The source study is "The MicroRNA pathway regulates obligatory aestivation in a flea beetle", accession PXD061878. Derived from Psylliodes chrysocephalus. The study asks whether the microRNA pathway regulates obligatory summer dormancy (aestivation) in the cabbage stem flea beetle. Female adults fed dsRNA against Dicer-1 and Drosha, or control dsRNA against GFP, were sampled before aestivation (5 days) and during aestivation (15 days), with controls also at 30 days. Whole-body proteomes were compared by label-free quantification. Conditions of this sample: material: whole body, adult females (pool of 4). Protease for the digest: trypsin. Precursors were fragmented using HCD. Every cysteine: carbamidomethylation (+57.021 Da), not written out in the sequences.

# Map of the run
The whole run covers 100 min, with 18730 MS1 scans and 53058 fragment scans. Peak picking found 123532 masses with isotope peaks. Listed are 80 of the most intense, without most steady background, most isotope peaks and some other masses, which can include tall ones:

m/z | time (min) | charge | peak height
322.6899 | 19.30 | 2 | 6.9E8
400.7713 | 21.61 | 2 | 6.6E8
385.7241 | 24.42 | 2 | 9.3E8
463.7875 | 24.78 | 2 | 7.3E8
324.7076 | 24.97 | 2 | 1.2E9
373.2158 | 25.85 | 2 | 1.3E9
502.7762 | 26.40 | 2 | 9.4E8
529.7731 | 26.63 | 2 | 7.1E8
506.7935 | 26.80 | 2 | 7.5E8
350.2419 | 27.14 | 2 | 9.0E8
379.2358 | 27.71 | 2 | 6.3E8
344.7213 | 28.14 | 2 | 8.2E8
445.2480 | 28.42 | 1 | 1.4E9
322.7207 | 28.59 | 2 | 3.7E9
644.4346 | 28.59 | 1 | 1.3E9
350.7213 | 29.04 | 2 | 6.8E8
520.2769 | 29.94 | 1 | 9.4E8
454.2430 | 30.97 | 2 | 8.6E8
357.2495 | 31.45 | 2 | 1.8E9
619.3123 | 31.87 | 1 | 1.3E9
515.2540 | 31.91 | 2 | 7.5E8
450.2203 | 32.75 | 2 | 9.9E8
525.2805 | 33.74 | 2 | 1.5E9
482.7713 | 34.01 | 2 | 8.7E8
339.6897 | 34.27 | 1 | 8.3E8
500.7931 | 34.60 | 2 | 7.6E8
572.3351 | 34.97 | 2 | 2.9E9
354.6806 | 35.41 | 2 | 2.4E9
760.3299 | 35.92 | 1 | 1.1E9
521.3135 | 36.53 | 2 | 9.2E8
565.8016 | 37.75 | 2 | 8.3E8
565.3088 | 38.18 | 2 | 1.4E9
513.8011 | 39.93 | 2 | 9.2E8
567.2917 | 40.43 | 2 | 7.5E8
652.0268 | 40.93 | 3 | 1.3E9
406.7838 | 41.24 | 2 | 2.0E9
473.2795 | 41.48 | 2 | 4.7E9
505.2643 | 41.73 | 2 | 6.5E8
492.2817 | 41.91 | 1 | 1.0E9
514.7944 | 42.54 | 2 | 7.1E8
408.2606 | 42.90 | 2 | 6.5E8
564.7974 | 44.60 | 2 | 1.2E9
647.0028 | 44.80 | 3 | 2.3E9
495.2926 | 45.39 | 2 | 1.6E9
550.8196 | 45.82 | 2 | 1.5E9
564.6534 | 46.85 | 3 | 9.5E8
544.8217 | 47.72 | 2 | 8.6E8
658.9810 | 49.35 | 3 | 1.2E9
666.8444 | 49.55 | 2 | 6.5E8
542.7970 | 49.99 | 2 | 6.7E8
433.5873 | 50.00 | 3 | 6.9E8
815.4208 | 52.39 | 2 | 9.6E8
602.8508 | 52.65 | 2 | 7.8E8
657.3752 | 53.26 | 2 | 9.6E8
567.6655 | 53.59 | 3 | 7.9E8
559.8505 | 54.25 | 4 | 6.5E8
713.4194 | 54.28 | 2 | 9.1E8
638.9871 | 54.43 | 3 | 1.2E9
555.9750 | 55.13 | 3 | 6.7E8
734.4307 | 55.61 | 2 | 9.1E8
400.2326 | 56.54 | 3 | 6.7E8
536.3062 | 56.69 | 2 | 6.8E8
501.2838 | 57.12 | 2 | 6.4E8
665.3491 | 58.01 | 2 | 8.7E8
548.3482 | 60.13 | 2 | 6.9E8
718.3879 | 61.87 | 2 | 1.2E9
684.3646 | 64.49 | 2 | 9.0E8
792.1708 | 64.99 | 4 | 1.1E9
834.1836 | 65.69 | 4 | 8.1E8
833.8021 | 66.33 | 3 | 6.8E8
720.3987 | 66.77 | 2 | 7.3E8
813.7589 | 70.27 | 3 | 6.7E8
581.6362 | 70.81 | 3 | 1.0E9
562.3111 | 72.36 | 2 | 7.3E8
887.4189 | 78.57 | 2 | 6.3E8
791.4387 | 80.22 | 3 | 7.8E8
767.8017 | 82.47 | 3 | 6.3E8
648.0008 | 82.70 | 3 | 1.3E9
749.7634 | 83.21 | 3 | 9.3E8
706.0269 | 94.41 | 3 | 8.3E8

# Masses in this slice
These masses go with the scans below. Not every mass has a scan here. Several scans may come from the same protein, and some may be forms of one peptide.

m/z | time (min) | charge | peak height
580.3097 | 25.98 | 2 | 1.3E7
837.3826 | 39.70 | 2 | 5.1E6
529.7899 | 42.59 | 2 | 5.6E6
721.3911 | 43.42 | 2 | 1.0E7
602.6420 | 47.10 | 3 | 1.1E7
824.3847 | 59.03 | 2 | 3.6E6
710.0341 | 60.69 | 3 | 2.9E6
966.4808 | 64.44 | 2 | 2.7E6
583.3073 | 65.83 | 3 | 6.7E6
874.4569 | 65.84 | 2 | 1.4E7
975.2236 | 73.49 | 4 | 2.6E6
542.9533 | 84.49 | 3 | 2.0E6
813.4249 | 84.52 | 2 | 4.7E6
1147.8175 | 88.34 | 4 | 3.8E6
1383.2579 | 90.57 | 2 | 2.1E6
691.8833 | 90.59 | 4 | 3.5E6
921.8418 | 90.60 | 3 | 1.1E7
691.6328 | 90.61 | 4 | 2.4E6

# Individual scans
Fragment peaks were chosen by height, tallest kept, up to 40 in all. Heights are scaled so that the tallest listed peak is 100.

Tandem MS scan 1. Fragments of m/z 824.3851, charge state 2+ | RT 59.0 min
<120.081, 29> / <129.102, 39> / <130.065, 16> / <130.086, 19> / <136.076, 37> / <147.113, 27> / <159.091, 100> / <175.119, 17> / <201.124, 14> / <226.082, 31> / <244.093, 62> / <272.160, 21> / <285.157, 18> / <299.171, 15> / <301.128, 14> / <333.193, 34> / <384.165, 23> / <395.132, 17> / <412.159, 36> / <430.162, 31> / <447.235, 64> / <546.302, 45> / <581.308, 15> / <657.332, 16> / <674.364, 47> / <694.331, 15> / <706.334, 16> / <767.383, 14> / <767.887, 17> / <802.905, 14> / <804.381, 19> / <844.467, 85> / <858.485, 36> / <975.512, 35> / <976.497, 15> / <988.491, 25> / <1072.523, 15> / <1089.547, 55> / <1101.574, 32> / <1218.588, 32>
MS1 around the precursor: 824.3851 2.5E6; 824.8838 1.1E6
Leading candidate: ENWENMGIQVNWK
How sure: 99%
Source protein: Transmembrane protein 53 (PSYICH_LOCUS2227, A0A9P0CC19)
What each peak is: y1-H2O (129.102) | y1-NH3 (130.086) | y1 (147.113) | Imm-W (159.091) | b2-H2O (226.082) | b2 (244.093) | internal GIQ (299.171) | internal NW (301.128) | y2 (333.193) | b3-H2O (412.159) | y3 (447.235) | y4 (546.302) | y5-NH3 (657.332) | y5 (674.364) | y11-NH3++ (694.331) | y7 (844.467) | y8 (975.512) | y9-NH3 (1072.523) | y9 (1089.547) | y10 (1218.588)

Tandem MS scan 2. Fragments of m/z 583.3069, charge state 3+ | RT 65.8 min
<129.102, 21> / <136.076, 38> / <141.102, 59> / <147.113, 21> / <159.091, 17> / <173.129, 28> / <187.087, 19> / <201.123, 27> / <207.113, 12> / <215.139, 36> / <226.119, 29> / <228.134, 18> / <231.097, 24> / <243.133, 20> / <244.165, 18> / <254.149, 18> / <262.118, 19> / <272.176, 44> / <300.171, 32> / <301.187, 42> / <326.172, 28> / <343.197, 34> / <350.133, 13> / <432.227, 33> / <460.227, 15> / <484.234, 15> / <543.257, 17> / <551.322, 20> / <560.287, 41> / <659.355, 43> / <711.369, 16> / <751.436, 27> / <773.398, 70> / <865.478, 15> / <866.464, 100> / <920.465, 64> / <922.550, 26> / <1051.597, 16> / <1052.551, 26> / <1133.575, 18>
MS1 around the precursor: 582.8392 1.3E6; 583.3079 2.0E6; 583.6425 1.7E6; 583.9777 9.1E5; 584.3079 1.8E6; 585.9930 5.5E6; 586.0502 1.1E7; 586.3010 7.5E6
Leading candidate: ASITELGGVFNVQMGPK
How sure: 99%
Source protein: Eukaryotic translation initiation factor 2 subunit 1 (PSYICH_LOCUS557, A0A9P0G7B4)
What each peak is: y1-H2O (129.102) | y1 (147.113) | internal LGG (228.134) | y2 (244.165) | b3-H2O (254.149) | y3 (301.187) | y4 (432.227) | y5-NH3 (543.257) | y5 (560.287) | y6 (659.355) | b8-H2O (711.369) | y7 (773.398) | y8 (920.465) | y11 (1133.575)

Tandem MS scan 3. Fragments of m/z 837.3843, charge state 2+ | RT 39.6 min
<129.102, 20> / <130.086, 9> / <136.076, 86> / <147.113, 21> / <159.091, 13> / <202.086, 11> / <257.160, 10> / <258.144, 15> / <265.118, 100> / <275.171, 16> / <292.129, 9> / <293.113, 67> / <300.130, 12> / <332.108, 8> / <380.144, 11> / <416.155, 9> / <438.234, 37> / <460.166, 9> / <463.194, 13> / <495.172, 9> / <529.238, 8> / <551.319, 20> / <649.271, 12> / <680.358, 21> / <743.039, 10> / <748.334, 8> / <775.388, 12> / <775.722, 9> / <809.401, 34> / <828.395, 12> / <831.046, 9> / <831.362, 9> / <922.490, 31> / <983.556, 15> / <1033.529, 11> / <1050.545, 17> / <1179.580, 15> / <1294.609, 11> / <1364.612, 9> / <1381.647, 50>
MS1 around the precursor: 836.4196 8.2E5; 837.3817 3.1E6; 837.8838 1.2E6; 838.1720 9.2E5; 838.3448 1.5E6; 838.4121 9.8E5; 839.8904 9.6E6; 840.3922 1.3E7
Leading candidate: YESDEQLEELYQK
How sure: 99%
Source protein: Eukaryotic translation initiation factor 2 subunit 1 (PSYICH_LOCUS557, A0A9P0G7B4)
What each peak is: y1-H2O (129.102) | y1-NH3 (130.086) | Imm-Y (136.076) | y1 (147.113) | y2-H2O (257.160) | y2-NH3 (258.144) | a2 (265.118) | y2 (275.171) | internal YQ (292.129) | b2 (293.113) | internal ESD (332.108) | b3 (380.144) | y3 (438.234) | internal SDEQ (460.166) | b4 (495.172) | y4 (551.319) | y5 (680.358) | y6 (809.401) | y7 (922.490) | y8-NH3 (1033.529) | y8 (1050.545) | y9 (1179.580) | y10 (1294.609) | y11-NH3 (1364.612) | y11 (1381.647)

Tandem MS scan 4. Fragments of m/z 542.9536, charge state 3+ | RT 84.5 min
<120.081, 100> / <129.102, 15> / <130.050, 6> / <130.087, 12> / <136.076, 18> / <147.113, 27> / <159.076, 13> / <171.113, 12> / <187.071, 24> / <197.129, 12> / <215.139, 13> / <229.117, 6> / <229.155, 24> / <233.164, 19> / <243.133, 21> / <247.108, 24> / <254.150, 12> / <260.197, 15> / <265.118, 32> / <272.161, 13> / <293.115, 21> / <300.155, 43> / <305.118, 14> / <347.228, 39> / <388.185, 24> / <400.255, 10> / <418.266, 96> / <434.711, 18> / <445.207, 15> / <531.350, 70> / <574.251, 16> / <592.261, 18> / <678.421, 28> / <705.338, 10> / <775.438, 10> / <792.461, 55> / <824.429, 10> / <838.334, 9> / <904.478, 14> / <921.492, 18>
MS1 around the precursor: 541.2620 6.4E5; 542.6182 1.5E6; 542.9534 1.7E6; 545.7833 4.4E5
Leading candidate: EYLGELENFLASLK as its M+1 isotope
How sure: 99%
Source protein: Transmembrane protein 53 (PSYICH_LOCUS2227, A0A9P0CC19)
What each peak is: Imm-F (120.081) | y1-H2O (129.102) | y1-NH3 (130.087) | Imm-Y (136.076) | y1 (147.113) | internal AS (159.076) | internal LG (171.113) | internal GE (187.071) | internal EL-CO (215.139) | internal EL (243.133) | internal LAS-H2O (254.150) | y2 (260.197) | a2 (265.118) | internal LAS (272.161) | b2 (293.115) | internal LGE (300.155) | y3 (347.228) | b3-H2O (388.185) | y4-H2O (400.255) | y4 (418.266) | b4-H2O (445.207) | y5 (531.350) | b5-H2O (574.251) | b5 (592.261) | y6 (678.421) | b6 (705.338) | y7-NH3 (775.438) | y7 (792.461) | y8-NH3 (904.478) | y8 (921.492)

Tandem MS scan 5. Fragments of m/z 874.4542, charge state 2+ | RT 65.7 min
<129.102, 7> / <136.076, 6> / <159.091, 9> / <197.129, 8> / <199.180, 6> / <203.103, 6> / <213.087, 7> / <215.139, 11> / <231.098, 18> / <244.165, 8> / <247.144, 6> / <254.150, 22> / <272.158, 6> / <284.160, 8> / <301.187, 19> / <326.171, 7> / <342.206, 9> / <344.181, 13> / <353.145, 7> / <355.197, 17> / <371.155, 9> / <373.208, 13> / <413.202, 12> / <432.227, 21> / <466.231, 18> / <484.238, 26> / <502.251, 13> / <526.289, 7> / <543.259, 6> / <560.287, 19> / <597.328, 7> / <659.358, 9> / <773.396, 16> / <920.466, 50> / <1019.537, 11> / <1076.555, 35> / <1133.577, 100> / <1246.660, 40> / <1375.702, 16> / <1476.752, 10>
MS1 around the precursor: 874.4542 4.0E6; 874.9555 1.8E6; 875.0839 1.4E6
Same neutral mass as scan 2, at another charge and at about the same time. The peaks in common include that scan's y2, y3, y4, y5, y6, y7, y8 and y11.
Leading candidate: ASITELGGVFNVQMGPK
How sure: 99%
Source protein: Eukaryotic translation initiation factor 2 subunit 1 (PSYICH_LOCUS557, A0A9P0G7B4)
What each peak is: y1-H2O (129.102) | internal IT-H2O (197.129) | internal TE-CO (203.103) | internal TE-H2O (213.087) | internal IT (215.139) | internal TE (231.098) | y2 (244.165) | internal VF (247.144) | b3-H2O (254.150) | b3 (272.158) | y3-NH3 (284.160) | y3 (301.187) | internal ITE-H2O (326.171) | internal ITE (344.181) | b4-H2O (355.197) | b4 (373.208) | y4 (432.227) | b5-H2O (484.238) | b5 (502.251) | y5-NH3 (543.259) | y5 (560.287) | b6-H2O (597.328) | y6 (659.358) | y7 (773.396) | y8 (920.466) | y9 (1019.537) | y10 (1076.555) | y11 (1133.577) | y12 (1246.660) | y13 (1375.702) | y14 (1476.752)

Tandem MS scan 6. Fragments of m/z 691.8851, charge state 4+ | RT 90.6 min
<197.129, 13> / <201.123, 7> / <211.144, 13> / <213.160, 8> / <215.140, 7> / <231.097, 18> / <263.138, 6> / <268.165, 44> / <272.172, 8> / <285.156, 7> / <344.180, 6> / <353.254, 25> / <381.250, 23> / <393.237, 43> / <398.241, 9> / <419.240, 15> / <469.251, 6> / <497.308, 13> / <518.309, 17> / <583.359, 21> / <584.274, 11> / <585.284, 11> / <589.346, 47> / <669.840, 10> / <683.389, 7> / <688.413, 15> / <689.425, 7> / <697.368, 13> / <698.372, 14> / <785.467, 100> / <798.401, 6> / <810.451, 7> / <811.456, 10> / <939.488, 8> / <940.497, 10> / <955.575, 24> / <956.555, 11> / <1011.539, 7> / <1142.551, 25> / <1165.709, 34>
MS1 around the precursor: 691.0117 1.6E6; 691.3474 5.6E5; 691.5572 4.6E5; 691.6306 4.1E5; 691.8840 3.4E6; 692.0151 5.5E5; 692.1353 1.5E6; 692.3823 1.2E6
Leading candidate: IVGQVWDSAADITEIPIGLPVAVFPR as its M+1 isotope
How sure: 99%
Source protein: Transmembrane protein 53 (PSYICH_LOCUS2227, A0A9P0CC19)
What each peak is: internal PV (197.129) | internal IP (211.144) | b2 (213.160) | internal IT (215.140) | internal TE (231.097) | internal PIG (268.165) | y2 (272.172) | internal VGQ (285.156) | internal ITE (344.180) | internal IPIG (381.250) | y7++ (393.237) | b4 (398.241) | y3 (419.240) | b5 (497.308) | y4 (518.309) | y11++ (583.359) | y5 (589.346) | b6 (683.389) | y6 (688.413) | y7 (785.467) | y9 (955.575) | b11 (1142.551) | y11 (1165.709)

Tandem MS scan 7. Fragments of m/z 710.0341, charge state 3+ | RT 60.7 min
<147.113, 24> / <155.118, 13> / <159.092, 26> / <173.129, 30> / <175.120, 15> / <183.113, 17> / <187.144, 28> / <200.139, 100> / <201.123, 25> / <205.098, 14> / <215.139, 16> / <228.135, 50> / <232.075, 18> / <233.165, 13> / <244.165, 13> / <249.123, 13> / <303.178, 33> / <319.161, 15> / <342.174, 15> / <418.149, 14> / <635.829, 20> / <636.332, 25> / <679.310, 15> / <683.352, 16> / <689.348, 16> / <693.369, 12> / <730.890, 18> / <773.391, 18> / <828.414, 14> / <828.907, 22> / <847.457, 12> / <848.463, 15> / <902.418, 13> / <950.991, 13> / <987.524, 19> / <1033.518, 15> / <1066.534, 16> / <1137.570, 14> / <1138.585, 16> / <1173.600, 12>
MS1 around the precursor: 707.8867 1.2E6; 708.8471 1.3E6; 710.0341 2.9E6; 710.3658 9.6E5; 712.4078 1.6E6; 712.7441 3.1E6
Leading candidate: NINIQCGIEVGHTFLLGDK
How sure: 90%
Source protein: Probable proline--tRNA ligase, mitochondrial (PSYICH_LOCUS13492, A0A9P0GLF3)
What each peak is: y1 (147.113) | a2 (200.139) | b2 (228.135) | y3 (319.161) | b3 (342.174) | y13++ (693.369) | y14++ (773.391) | y15-H2O++ (828.414) | y15-NH3++ (828.907) | y17++ (950.991) | y9 (987.524)

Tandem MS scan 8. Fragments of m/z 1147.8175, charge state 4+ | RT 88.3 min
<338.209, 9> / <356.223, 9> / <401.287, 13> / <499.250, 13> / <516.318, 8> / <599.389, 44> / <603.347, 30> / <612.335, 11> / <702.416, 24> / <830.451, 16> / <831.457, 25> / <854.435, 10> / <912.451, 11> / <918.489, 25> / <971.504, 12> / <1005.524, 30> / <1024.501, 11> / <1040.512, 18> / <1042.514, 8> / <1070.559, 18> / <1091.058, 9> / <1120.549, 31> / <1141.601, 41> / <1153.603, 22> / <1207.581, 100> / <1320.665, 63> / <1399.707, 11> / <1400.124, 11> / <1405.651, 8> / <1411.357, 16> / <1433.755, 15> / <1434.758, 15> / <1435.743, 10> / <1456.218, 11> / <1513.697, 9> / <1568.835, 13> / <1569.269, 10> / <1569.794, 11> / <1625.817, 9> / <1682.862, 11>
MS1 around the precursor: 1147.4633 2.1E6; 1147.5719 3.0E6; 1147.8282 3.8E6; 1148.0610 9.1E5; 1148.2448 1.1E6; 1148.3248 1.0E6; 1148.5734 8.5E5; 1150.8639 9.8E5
Leading candidate: ELINSEENLLEEFCHLPQKPQEFITN(deam)IISDSSEVSDLLR as its M+1 isotope
How sure: 35%
Next best: ELINSEENLLEEFCHLPQKPQEFITNIISDSSEVSDLLR as its M+2 isotope (20%); ELINSEENLLEEFCHLPQ(deam)KPQEFITNIISDSSEVSDLLR as its M+1 isotope (15%); ELINSEENLLEEFCHLPQKPQ(deam)EFITNIISDSSEVSDLLR as its M+1 isotope (15%)
Deamidation and a 13C precursor both add about 1 Da.
Source protein: Uncharacterized protein (PSYICH_LOCUS1629, A0A9P0G777)
What each peak is for the first candidate: b3-H2O (338.209) | b3 (356.223) | y3 (401.287) | y4 (516.318) | y5 (603.347) | y6 (702.416) | y7 (831.457) | y8 (918.489) | y9 (1005.524) | b9-H2O (1024.501) | b9 (1042.514) | y10 (1120.549) | y11 (1207.581) | y12 (1320.665) | y36+++ (1411.357) | y13 (1433.755) | y13 M+1 (1434.758)

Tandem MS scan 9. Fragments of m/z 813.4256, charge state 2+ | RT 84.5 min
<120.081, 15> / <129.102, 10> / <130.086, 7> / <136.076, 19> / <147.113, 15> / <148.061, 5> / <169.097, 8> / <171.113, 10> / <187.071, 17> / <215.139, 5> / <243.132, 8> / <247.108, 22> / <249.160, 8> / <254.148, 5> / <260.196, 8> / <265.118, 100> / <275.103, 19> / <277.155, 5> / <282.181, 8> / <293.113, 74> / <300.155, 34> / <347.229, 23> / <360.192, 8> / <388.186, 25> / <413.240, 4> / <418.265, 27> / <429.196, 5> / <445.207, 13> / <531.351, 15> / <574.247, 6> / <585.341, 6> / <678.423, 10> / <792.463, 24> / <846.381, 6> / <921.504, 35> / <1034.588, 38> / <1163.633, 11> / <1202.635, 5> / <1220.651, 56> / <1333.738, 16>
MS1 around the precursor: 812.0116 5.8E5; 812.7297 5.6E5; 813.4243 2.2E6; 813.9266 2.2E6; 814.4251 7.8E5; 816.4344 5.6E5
Leading candidate: EYLGELENFLASLK
How sure: 99%
Source protein: Transmembrane protein 53 (PSYICH_LOCUS2227, A0A9P0CC19)
What each peak is: Imm-F (120.081) | y1-H2O (129.102) | y1-NH3 (130.086) | Imm-Y (136.076) | y1 (147.113) | internal LG (171.113) | internal GE (187.071) | internal EL-CO (215.139) | internal EL (243.132) | internal YL-CO (249.160) | y2 (260.196) | a2 (265.118) | b2-H2O (275.103) | internal YL (277.155) | b2 (293.113) | internal LGE (300.155) | y3 (347.229) | b3-H2O (388.186) | internal LGEL (413.240) | y4 (418.265) | internal GELE (429.196) | b4-H2O (445.207) | y5 (531.351) | b5-H2O (574.247) | y6 (678.423) | y7 (792.463) | y8 (921.504) | y9 (1034.588) | y10 (1163.633) | y11-H2O (1202.635) | y11 (1220.651) | y12 (1333.738)

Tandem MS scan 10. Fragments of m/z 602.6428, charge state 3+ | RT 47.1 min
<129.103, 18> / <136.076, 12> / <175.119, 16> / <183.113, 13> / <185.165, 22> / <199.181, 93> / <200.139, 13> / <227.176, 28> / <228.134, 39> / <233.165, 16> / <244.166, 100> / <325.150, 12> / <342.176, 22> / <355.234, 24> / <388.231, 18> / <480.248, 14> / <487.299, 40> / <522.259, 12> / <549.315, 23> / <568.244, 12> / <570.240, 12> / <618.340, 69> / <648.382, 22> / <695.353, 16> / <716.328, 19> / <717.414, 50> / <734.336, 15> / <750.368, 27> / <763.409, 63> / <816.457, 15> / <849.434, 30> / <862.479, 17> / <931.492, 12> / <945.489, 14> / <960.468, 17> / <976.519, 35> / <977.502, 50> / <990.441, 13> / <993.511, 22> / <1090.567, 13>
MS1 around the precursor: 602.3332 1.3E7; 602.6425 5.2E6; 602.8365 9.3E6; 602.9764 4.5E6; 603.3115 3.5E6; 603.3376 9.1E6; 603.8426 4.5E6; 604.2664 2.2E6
Leading candidate: EKYPEVEDVVMVNVR
How sure: 99%
Source protein: Eukaryotic translation initiation factor 2 subunit 1 (PSYICH_LOCUS557, A0A9P0G7B4)
What each peak is: Imm-Y (136.076) | y1 (175.119) | y3 (388.231) | y4 (487.299) | y9-NH3++ (522.259) | internal PEVED (570.240) | y5 (618.340) | y6 (717.414) | b8 (990.441)

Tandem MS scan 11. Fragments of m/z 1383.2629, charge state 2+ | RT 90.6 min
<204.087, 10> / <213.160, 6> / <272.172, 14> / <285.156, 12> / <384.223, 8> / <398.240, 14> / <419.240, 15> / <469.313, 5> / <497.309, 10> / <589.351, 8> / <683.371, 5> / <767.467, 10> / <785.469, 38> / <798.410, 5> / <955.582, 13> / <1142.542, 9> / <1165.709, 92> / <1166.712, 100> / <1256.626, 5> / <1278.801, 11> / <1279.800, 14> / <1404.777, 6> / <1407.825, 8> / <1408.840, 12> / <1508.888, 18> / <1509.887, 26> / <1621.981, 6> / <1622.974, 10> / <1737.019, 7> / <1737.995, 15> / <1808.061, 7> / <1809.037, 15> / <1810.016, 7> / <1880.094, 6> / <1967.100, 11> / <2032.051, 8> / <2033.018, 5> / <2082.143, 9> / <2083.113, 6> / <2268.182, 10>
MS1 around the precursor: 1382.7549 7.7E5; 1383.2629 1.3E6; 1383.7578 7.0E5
Leading candidate: IVGQVWDSAADITEIPIGLPVAVFPR as its M+2 isotope
How sure: 99%
Source protein: Transmembrane protein 53 (PSYICH_LOCUS2227, A0A9P0CC19)
What each peak is: b2 (213.160) | y2 (272.172) | internal VGQ (285.156) | internal VGQV (384.223) | b4 (398.240) | y3 (419.240) | a5 (469.313) | b5 (497.309) | y5 (589.351) | y7 (785.469) | b7 (798.410) | y9 (955.582) | b11 (1142.542) | y11 (1165.709) | y11 M+1 (1166.712) | y12 (1278.801) | y12 M+1 (1279.800) | y13 (1407.825) | y13 M+1 (1408.840) | y14 (1508.888) | y14 M+1 (1509.887) | y15 (1621.981) | y15 M+1 (1622.974) | y16 (1737.019) | y17 (1808.061)

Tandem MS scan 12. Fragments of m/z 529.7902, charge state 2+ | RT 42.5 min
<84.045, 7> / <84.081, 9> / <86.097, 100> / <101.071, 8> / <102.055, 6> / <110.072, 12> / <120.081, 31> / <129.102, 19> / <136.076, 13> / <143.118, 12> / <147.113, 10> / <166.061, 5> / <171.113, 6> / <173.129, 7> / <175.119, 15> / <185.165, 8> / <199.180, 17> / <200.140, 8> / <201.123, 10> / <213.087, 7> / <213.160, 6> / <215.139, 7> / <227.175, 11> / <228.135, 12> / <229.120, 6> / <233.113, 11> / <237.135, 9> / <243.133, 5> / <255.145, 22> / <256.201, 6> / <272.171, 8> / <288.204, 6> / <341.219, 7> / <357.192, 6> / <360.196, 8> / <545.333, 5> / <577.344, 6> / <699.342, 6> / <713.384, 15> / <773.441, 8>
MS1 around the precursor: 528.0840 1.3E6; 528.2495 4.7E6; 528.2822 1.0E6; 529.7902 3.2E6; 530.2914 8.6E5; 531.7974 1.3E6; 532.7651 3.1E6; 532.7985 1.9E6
Leading candidate: IIETQQLVD
How sure: 45%
Source protein: Uncharacterized protein (PSYICH_LOCUS1629, A0A9P0G777), if the peptide is right
What each peak is: Imm-E-H2O (84.045) | Imm-L/I (86.097) | Imm-Q (101.071) | Imm-E (102.055) | a2 (199.180) | b2 (227.175) | y2 (233.113) | internal QLV (341.219) | b6 (713.384)

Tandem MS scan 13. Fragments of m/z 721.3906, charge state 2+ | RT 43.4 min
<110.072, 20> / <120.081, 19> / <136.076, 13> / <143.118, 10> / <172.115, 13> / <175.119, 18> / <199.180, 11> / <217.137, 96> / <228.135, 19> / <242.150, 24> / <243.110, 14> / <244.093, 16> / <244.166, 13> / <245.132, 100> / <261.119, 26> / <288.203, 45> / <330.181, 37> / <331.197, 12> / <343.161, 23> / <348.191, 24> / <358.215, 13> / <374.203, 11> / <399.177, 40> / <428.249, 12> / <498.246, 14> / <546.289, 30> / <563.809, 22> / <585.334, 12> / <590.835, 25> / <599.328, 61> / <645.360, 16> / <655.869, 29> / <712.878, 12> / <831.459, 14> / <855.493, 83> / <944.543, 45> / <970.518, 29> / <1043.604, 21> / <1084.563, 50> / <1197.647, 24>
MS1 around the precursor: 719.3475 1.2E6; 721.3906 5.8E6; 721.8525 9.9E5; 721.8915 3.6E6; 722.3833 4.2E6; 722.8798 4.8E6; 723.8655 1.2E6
Leading candidate: MLINDPIVSQSPK
How sure: 99%
Source protein: Uncharacterized protein (PSYICH_LOCUS1629, A0A9P0G777)
What each peak is: a2 (217.137) | internal IN (228.135) | y2 (244.166) | b2 (245.132) | y3 (331.197) | internal IND (343.161) | b3 (358.215) | y8++ (428.249) | y5 (546.289) | y11++ (599.328) | y6 (645.360) | y12++ (655.869) | precursor-NH3++ (712.878) | y8 (855.493) | y9 (970.518) | y10 (1084.563) | y11 (1197.647)

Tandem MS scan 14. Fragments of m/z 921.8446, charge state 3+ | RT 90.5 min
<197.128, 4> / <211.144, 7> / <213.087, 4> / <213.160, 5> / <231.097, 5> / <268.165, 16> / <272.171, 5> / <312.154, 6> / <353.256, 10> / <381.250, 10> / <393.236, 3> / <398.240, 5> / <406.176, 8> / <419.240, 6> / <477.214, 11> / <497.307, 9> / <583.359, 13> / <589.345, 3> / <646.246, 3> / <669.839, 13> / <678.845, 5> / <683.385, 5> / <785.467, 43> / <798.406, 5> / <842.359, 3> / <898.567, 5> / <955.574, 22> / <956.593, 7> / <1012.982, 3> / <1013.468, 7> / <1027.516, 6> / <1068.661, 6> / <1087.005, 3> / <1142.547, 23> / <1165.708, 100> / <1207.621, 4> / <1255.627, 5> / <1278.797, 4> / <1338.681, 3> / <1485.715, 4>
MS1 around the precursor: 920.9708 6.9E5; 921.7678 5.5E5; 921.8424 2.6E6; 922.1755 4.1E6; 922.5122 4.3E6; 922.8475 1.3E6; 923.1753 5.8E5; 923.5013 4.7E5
Leading candidate: IVGQVWDSAADITEIPIGLPVAVFPR
How sure: 99%
Source protein: Transmembrane protein 53 (PSYICH_LOCUS2227, A0A9P0CC19)
What each peak is: internal PV (197.128) | internal IP (211.144) | internal TE-H2O (213.087) | b2 (213.160) | internal TE (231.097) | internal PIG (268.165) | y2 (272.171) | internal IPIG (381.250) | y7++ (393.236) | b4 (398.240) | y3 (419.240) | b5 (497.307) | y11++ (583.359) | y5 (589.345) | b6 (683.385) | y7 (785.467) | b7 (798.406) | y9 (955.574) | b10 (1027.516) | y10 (1068.661) | b11 (1142.547) | y11 (1165.708) | b12 (1255.627) | y12 (1278.797) | b13-H2O (1338.681) | b14 (1485.715)

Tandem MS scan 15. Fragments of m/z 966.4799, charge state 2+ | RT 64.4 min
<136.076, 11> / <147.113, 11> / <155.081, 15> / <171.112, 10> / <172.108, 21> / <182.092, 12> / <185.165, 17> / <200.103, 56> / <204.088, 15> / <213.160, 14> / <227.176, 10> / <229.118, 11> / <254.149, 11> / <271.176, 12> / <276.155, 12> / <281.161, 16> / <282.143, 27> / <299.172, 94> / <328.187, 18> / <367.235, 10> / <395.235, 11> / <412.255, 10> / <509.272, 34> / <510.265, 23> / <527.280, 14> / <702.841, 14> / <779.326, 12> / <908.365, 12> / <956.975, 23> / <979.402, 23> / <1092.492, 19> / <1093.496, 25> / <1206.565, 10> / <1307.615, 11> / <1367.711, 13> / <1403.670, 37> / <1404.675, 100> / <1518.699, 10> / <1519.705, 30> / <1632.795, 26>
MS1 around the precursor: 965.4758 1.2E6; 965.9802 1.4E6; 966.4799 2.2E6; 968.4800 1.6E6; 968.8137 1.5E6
Leading candidate: QAVLDPTILAECDLDEK as its M+2 isotope
How sure: 99%
Source protein: Eukaryotic translation initiation factor 2 subunit 1 (PSYICH_LOCUS557, A0A9P0G7B4)
What each peak is: y1 (147.113) | internal AV (171.112) | a2 (172.108) | b2-H2O (182.092) | internal VL-CO (185.165) | b2 (200.103) | internal VL (213.160) | internal IL (227.176) | internal LD (229.118) | a3 (271.176) | y2 (276.155) | b3-H2O (281.161) | b3-NH3 (282.143) | b3 (299.172) | internal VLD (328.187) | b4 (412.255) | b5-H2O (509.272) | b5 (527.280) | y6 (779.326) | y7 (908.365) | y8 (979.402) | y9 (1092.492) | y9 M+1 (1093.496) | y12 (1403.670) | y12 M+1 (1404.675) | y13 (1518.699) | y13 M+1 (1519.705)

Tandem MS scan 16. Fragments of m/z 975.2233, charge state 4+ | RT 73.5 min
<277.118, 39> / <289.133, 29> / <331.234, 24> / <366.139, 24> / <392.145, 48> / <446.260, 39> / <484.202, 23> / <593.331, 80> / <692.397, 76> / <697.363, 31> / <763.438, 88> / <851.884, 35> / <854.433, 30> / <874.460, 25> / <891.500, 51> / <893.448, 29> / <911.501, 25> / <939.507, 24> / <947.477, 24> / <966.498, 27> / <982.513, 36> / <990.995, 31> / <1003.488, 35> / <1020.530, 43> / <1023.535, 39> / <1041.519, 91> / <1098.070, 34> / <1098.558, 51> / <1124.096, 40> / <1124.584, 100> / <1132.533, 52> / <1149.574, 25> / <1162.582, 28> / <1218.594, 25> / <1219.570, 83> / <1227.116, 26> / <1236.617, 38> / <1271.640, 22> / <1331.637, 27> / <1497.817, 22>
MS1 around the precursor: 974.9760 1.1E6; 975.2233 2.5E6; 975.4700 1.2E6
Leading candidate: FEDLCKPLESPQEEITSSVKDDLSEEQAVFDIAK as its M+1 isotope
How sure: 99%
Source protein: Uncharacterized protein (PSYICH_LOCUS1629, A0A9P0G777)
What each peak is: b2 (277.118) | internal CK (289.133) | y3 (331.234) | b3 (392.145) | y4 (446.260) | internal PQEE (484.202) | y5 (593.331) | y6 (692.397) | y7 (763.438) | b14++ (851.884) | y15++ (854.433) | y8-NH3 (874.460) | y8 (891.500) | y24+++ (893.448) | y17++ (947.477) | y18++ (990.995) | b8 (1003.488) | y9 (1020.530) | y19++ (1041.519) | y20++ (1098.070) | b9 (1132.533) | y10 (1149.574) | y21++ (1162.582) | y11-H2O (1218.594) | b10 (1219.570) | y22++ (1227.116) | y11 (1236.617)

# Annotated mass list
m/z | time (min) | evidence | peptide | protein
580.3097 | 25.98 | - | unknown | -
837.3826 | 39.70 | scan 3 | YESDEQLEELYQK | Eukaryotic translation initiation factor 2 subunit 1 (A0A9P0G7B4)
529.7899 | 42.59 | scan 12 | IIETQQLVD (only a guess) | Uncharacterized protein (A0A9P0G777), if the peptide is right
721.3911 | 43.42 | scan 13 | MLINDPIVSQSPK | Uncharacterized protein (A0A9P0G777)
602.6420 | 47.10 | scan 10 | EKYPEVEDVVMVNVR | Eukaryotic translation initiation factor 2 subunit 1 (A0A9P0G7B4)
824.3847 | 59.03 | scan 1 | ENWENMGIQVNWK | Transmembrane protein 53 (A0A9P0CC19)
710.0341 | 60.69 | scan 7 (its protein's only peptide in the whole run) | NINIQCGIEVGHTFLLGDK | Probable proline--tRNA ligase, mitochondrial (A0A9P0GLF3) (rests on one peptide)
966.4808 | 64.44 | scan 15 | QAVLDPTILAECDLDEK as its M+2 isotope | Eukaryotic translation initiation factor 2 subunit 1 (A0A9P0G7B4)
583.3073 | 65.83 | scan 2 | ASITELGGVFNVQMGPK | Eukaryotic translation initiation factor 2 subunit 1 (A0A9P0G7B4)
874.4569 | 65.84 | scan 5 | ASITELGGVFNVQMGPK | Eukaryotic translation initiation factor 2 subunit 1 (A0A9P0G7B4)
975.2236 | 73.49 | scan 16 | FEDLCKPLESPQEEITSSVKDDLSEEQAVFDIAK as its M+1 isotope | Uncharacterized protein (A0A9P0G777)
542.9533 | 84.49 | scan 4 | EYLGELENFLASLK as its M+1 isotope | Transmembrane protein 53 (A0A9P0CC19)
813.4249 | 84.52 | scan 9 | EYLGELENFLASLK | Transmembrane protein 53 (A0A9P0CC19)
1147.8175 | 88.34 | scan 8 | ELINSEENLLEEFCHLPQKPQEFITN(deam)IISDSSEVSDLLR as its M+1 isotope (uncertain) | Uncharacterized protein (A0A9P0G777)
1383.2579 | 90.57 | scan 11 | IVGQVWDSAADITEIPIGLPVAVFPR as its M+2 isotope | Transmembrane protein 53 (A0A9P0CC19)
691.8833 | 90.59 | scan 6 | IVGQVWDSAADITEIPIGLPVAVFPR as its M+1 isotope | Transmembrane protein 53 (A0A9P0CC19)
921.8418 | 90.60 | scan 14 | IVGQVWDSAADITEIPIGLPVAVFPR | Transmembrane protein 53 (A0A9P0CC19)
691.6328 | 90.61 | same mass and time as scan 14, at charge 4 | IVGQVWDSAADITEIPIGLPVAVFPR | Transmembrane protein 53 (A0A9P0CC19)

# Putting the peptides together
- Scans 1, 4, 6, 9, 11 and 14: 3 peptides of Transmembrane protein 53 (PSYICH_LOCUS2227, A0A9P0CC19). These scans cover residues 174-199, 263-275 and 292-305 of its 322 residues.
- Scans 2, 3, 5, 10 and 15: 4 peptides of Eukaryotic translation initiation factor 2 subunit 1 (PSYICH_LOCUS557, A0A9P0G7B4). These scans cover residues 10-24, 120-132, 154-170 and 259-275 of its 332 residues.
- Scans 8, 13 and 16: 3 peptides of Uncharacterized protein (PSYICH_LOCUS1629, A0A9P0G777). These scans cover residues 232-244, 465-503 and 696-729 of its 3149 residues. Scan 12 may belong here too.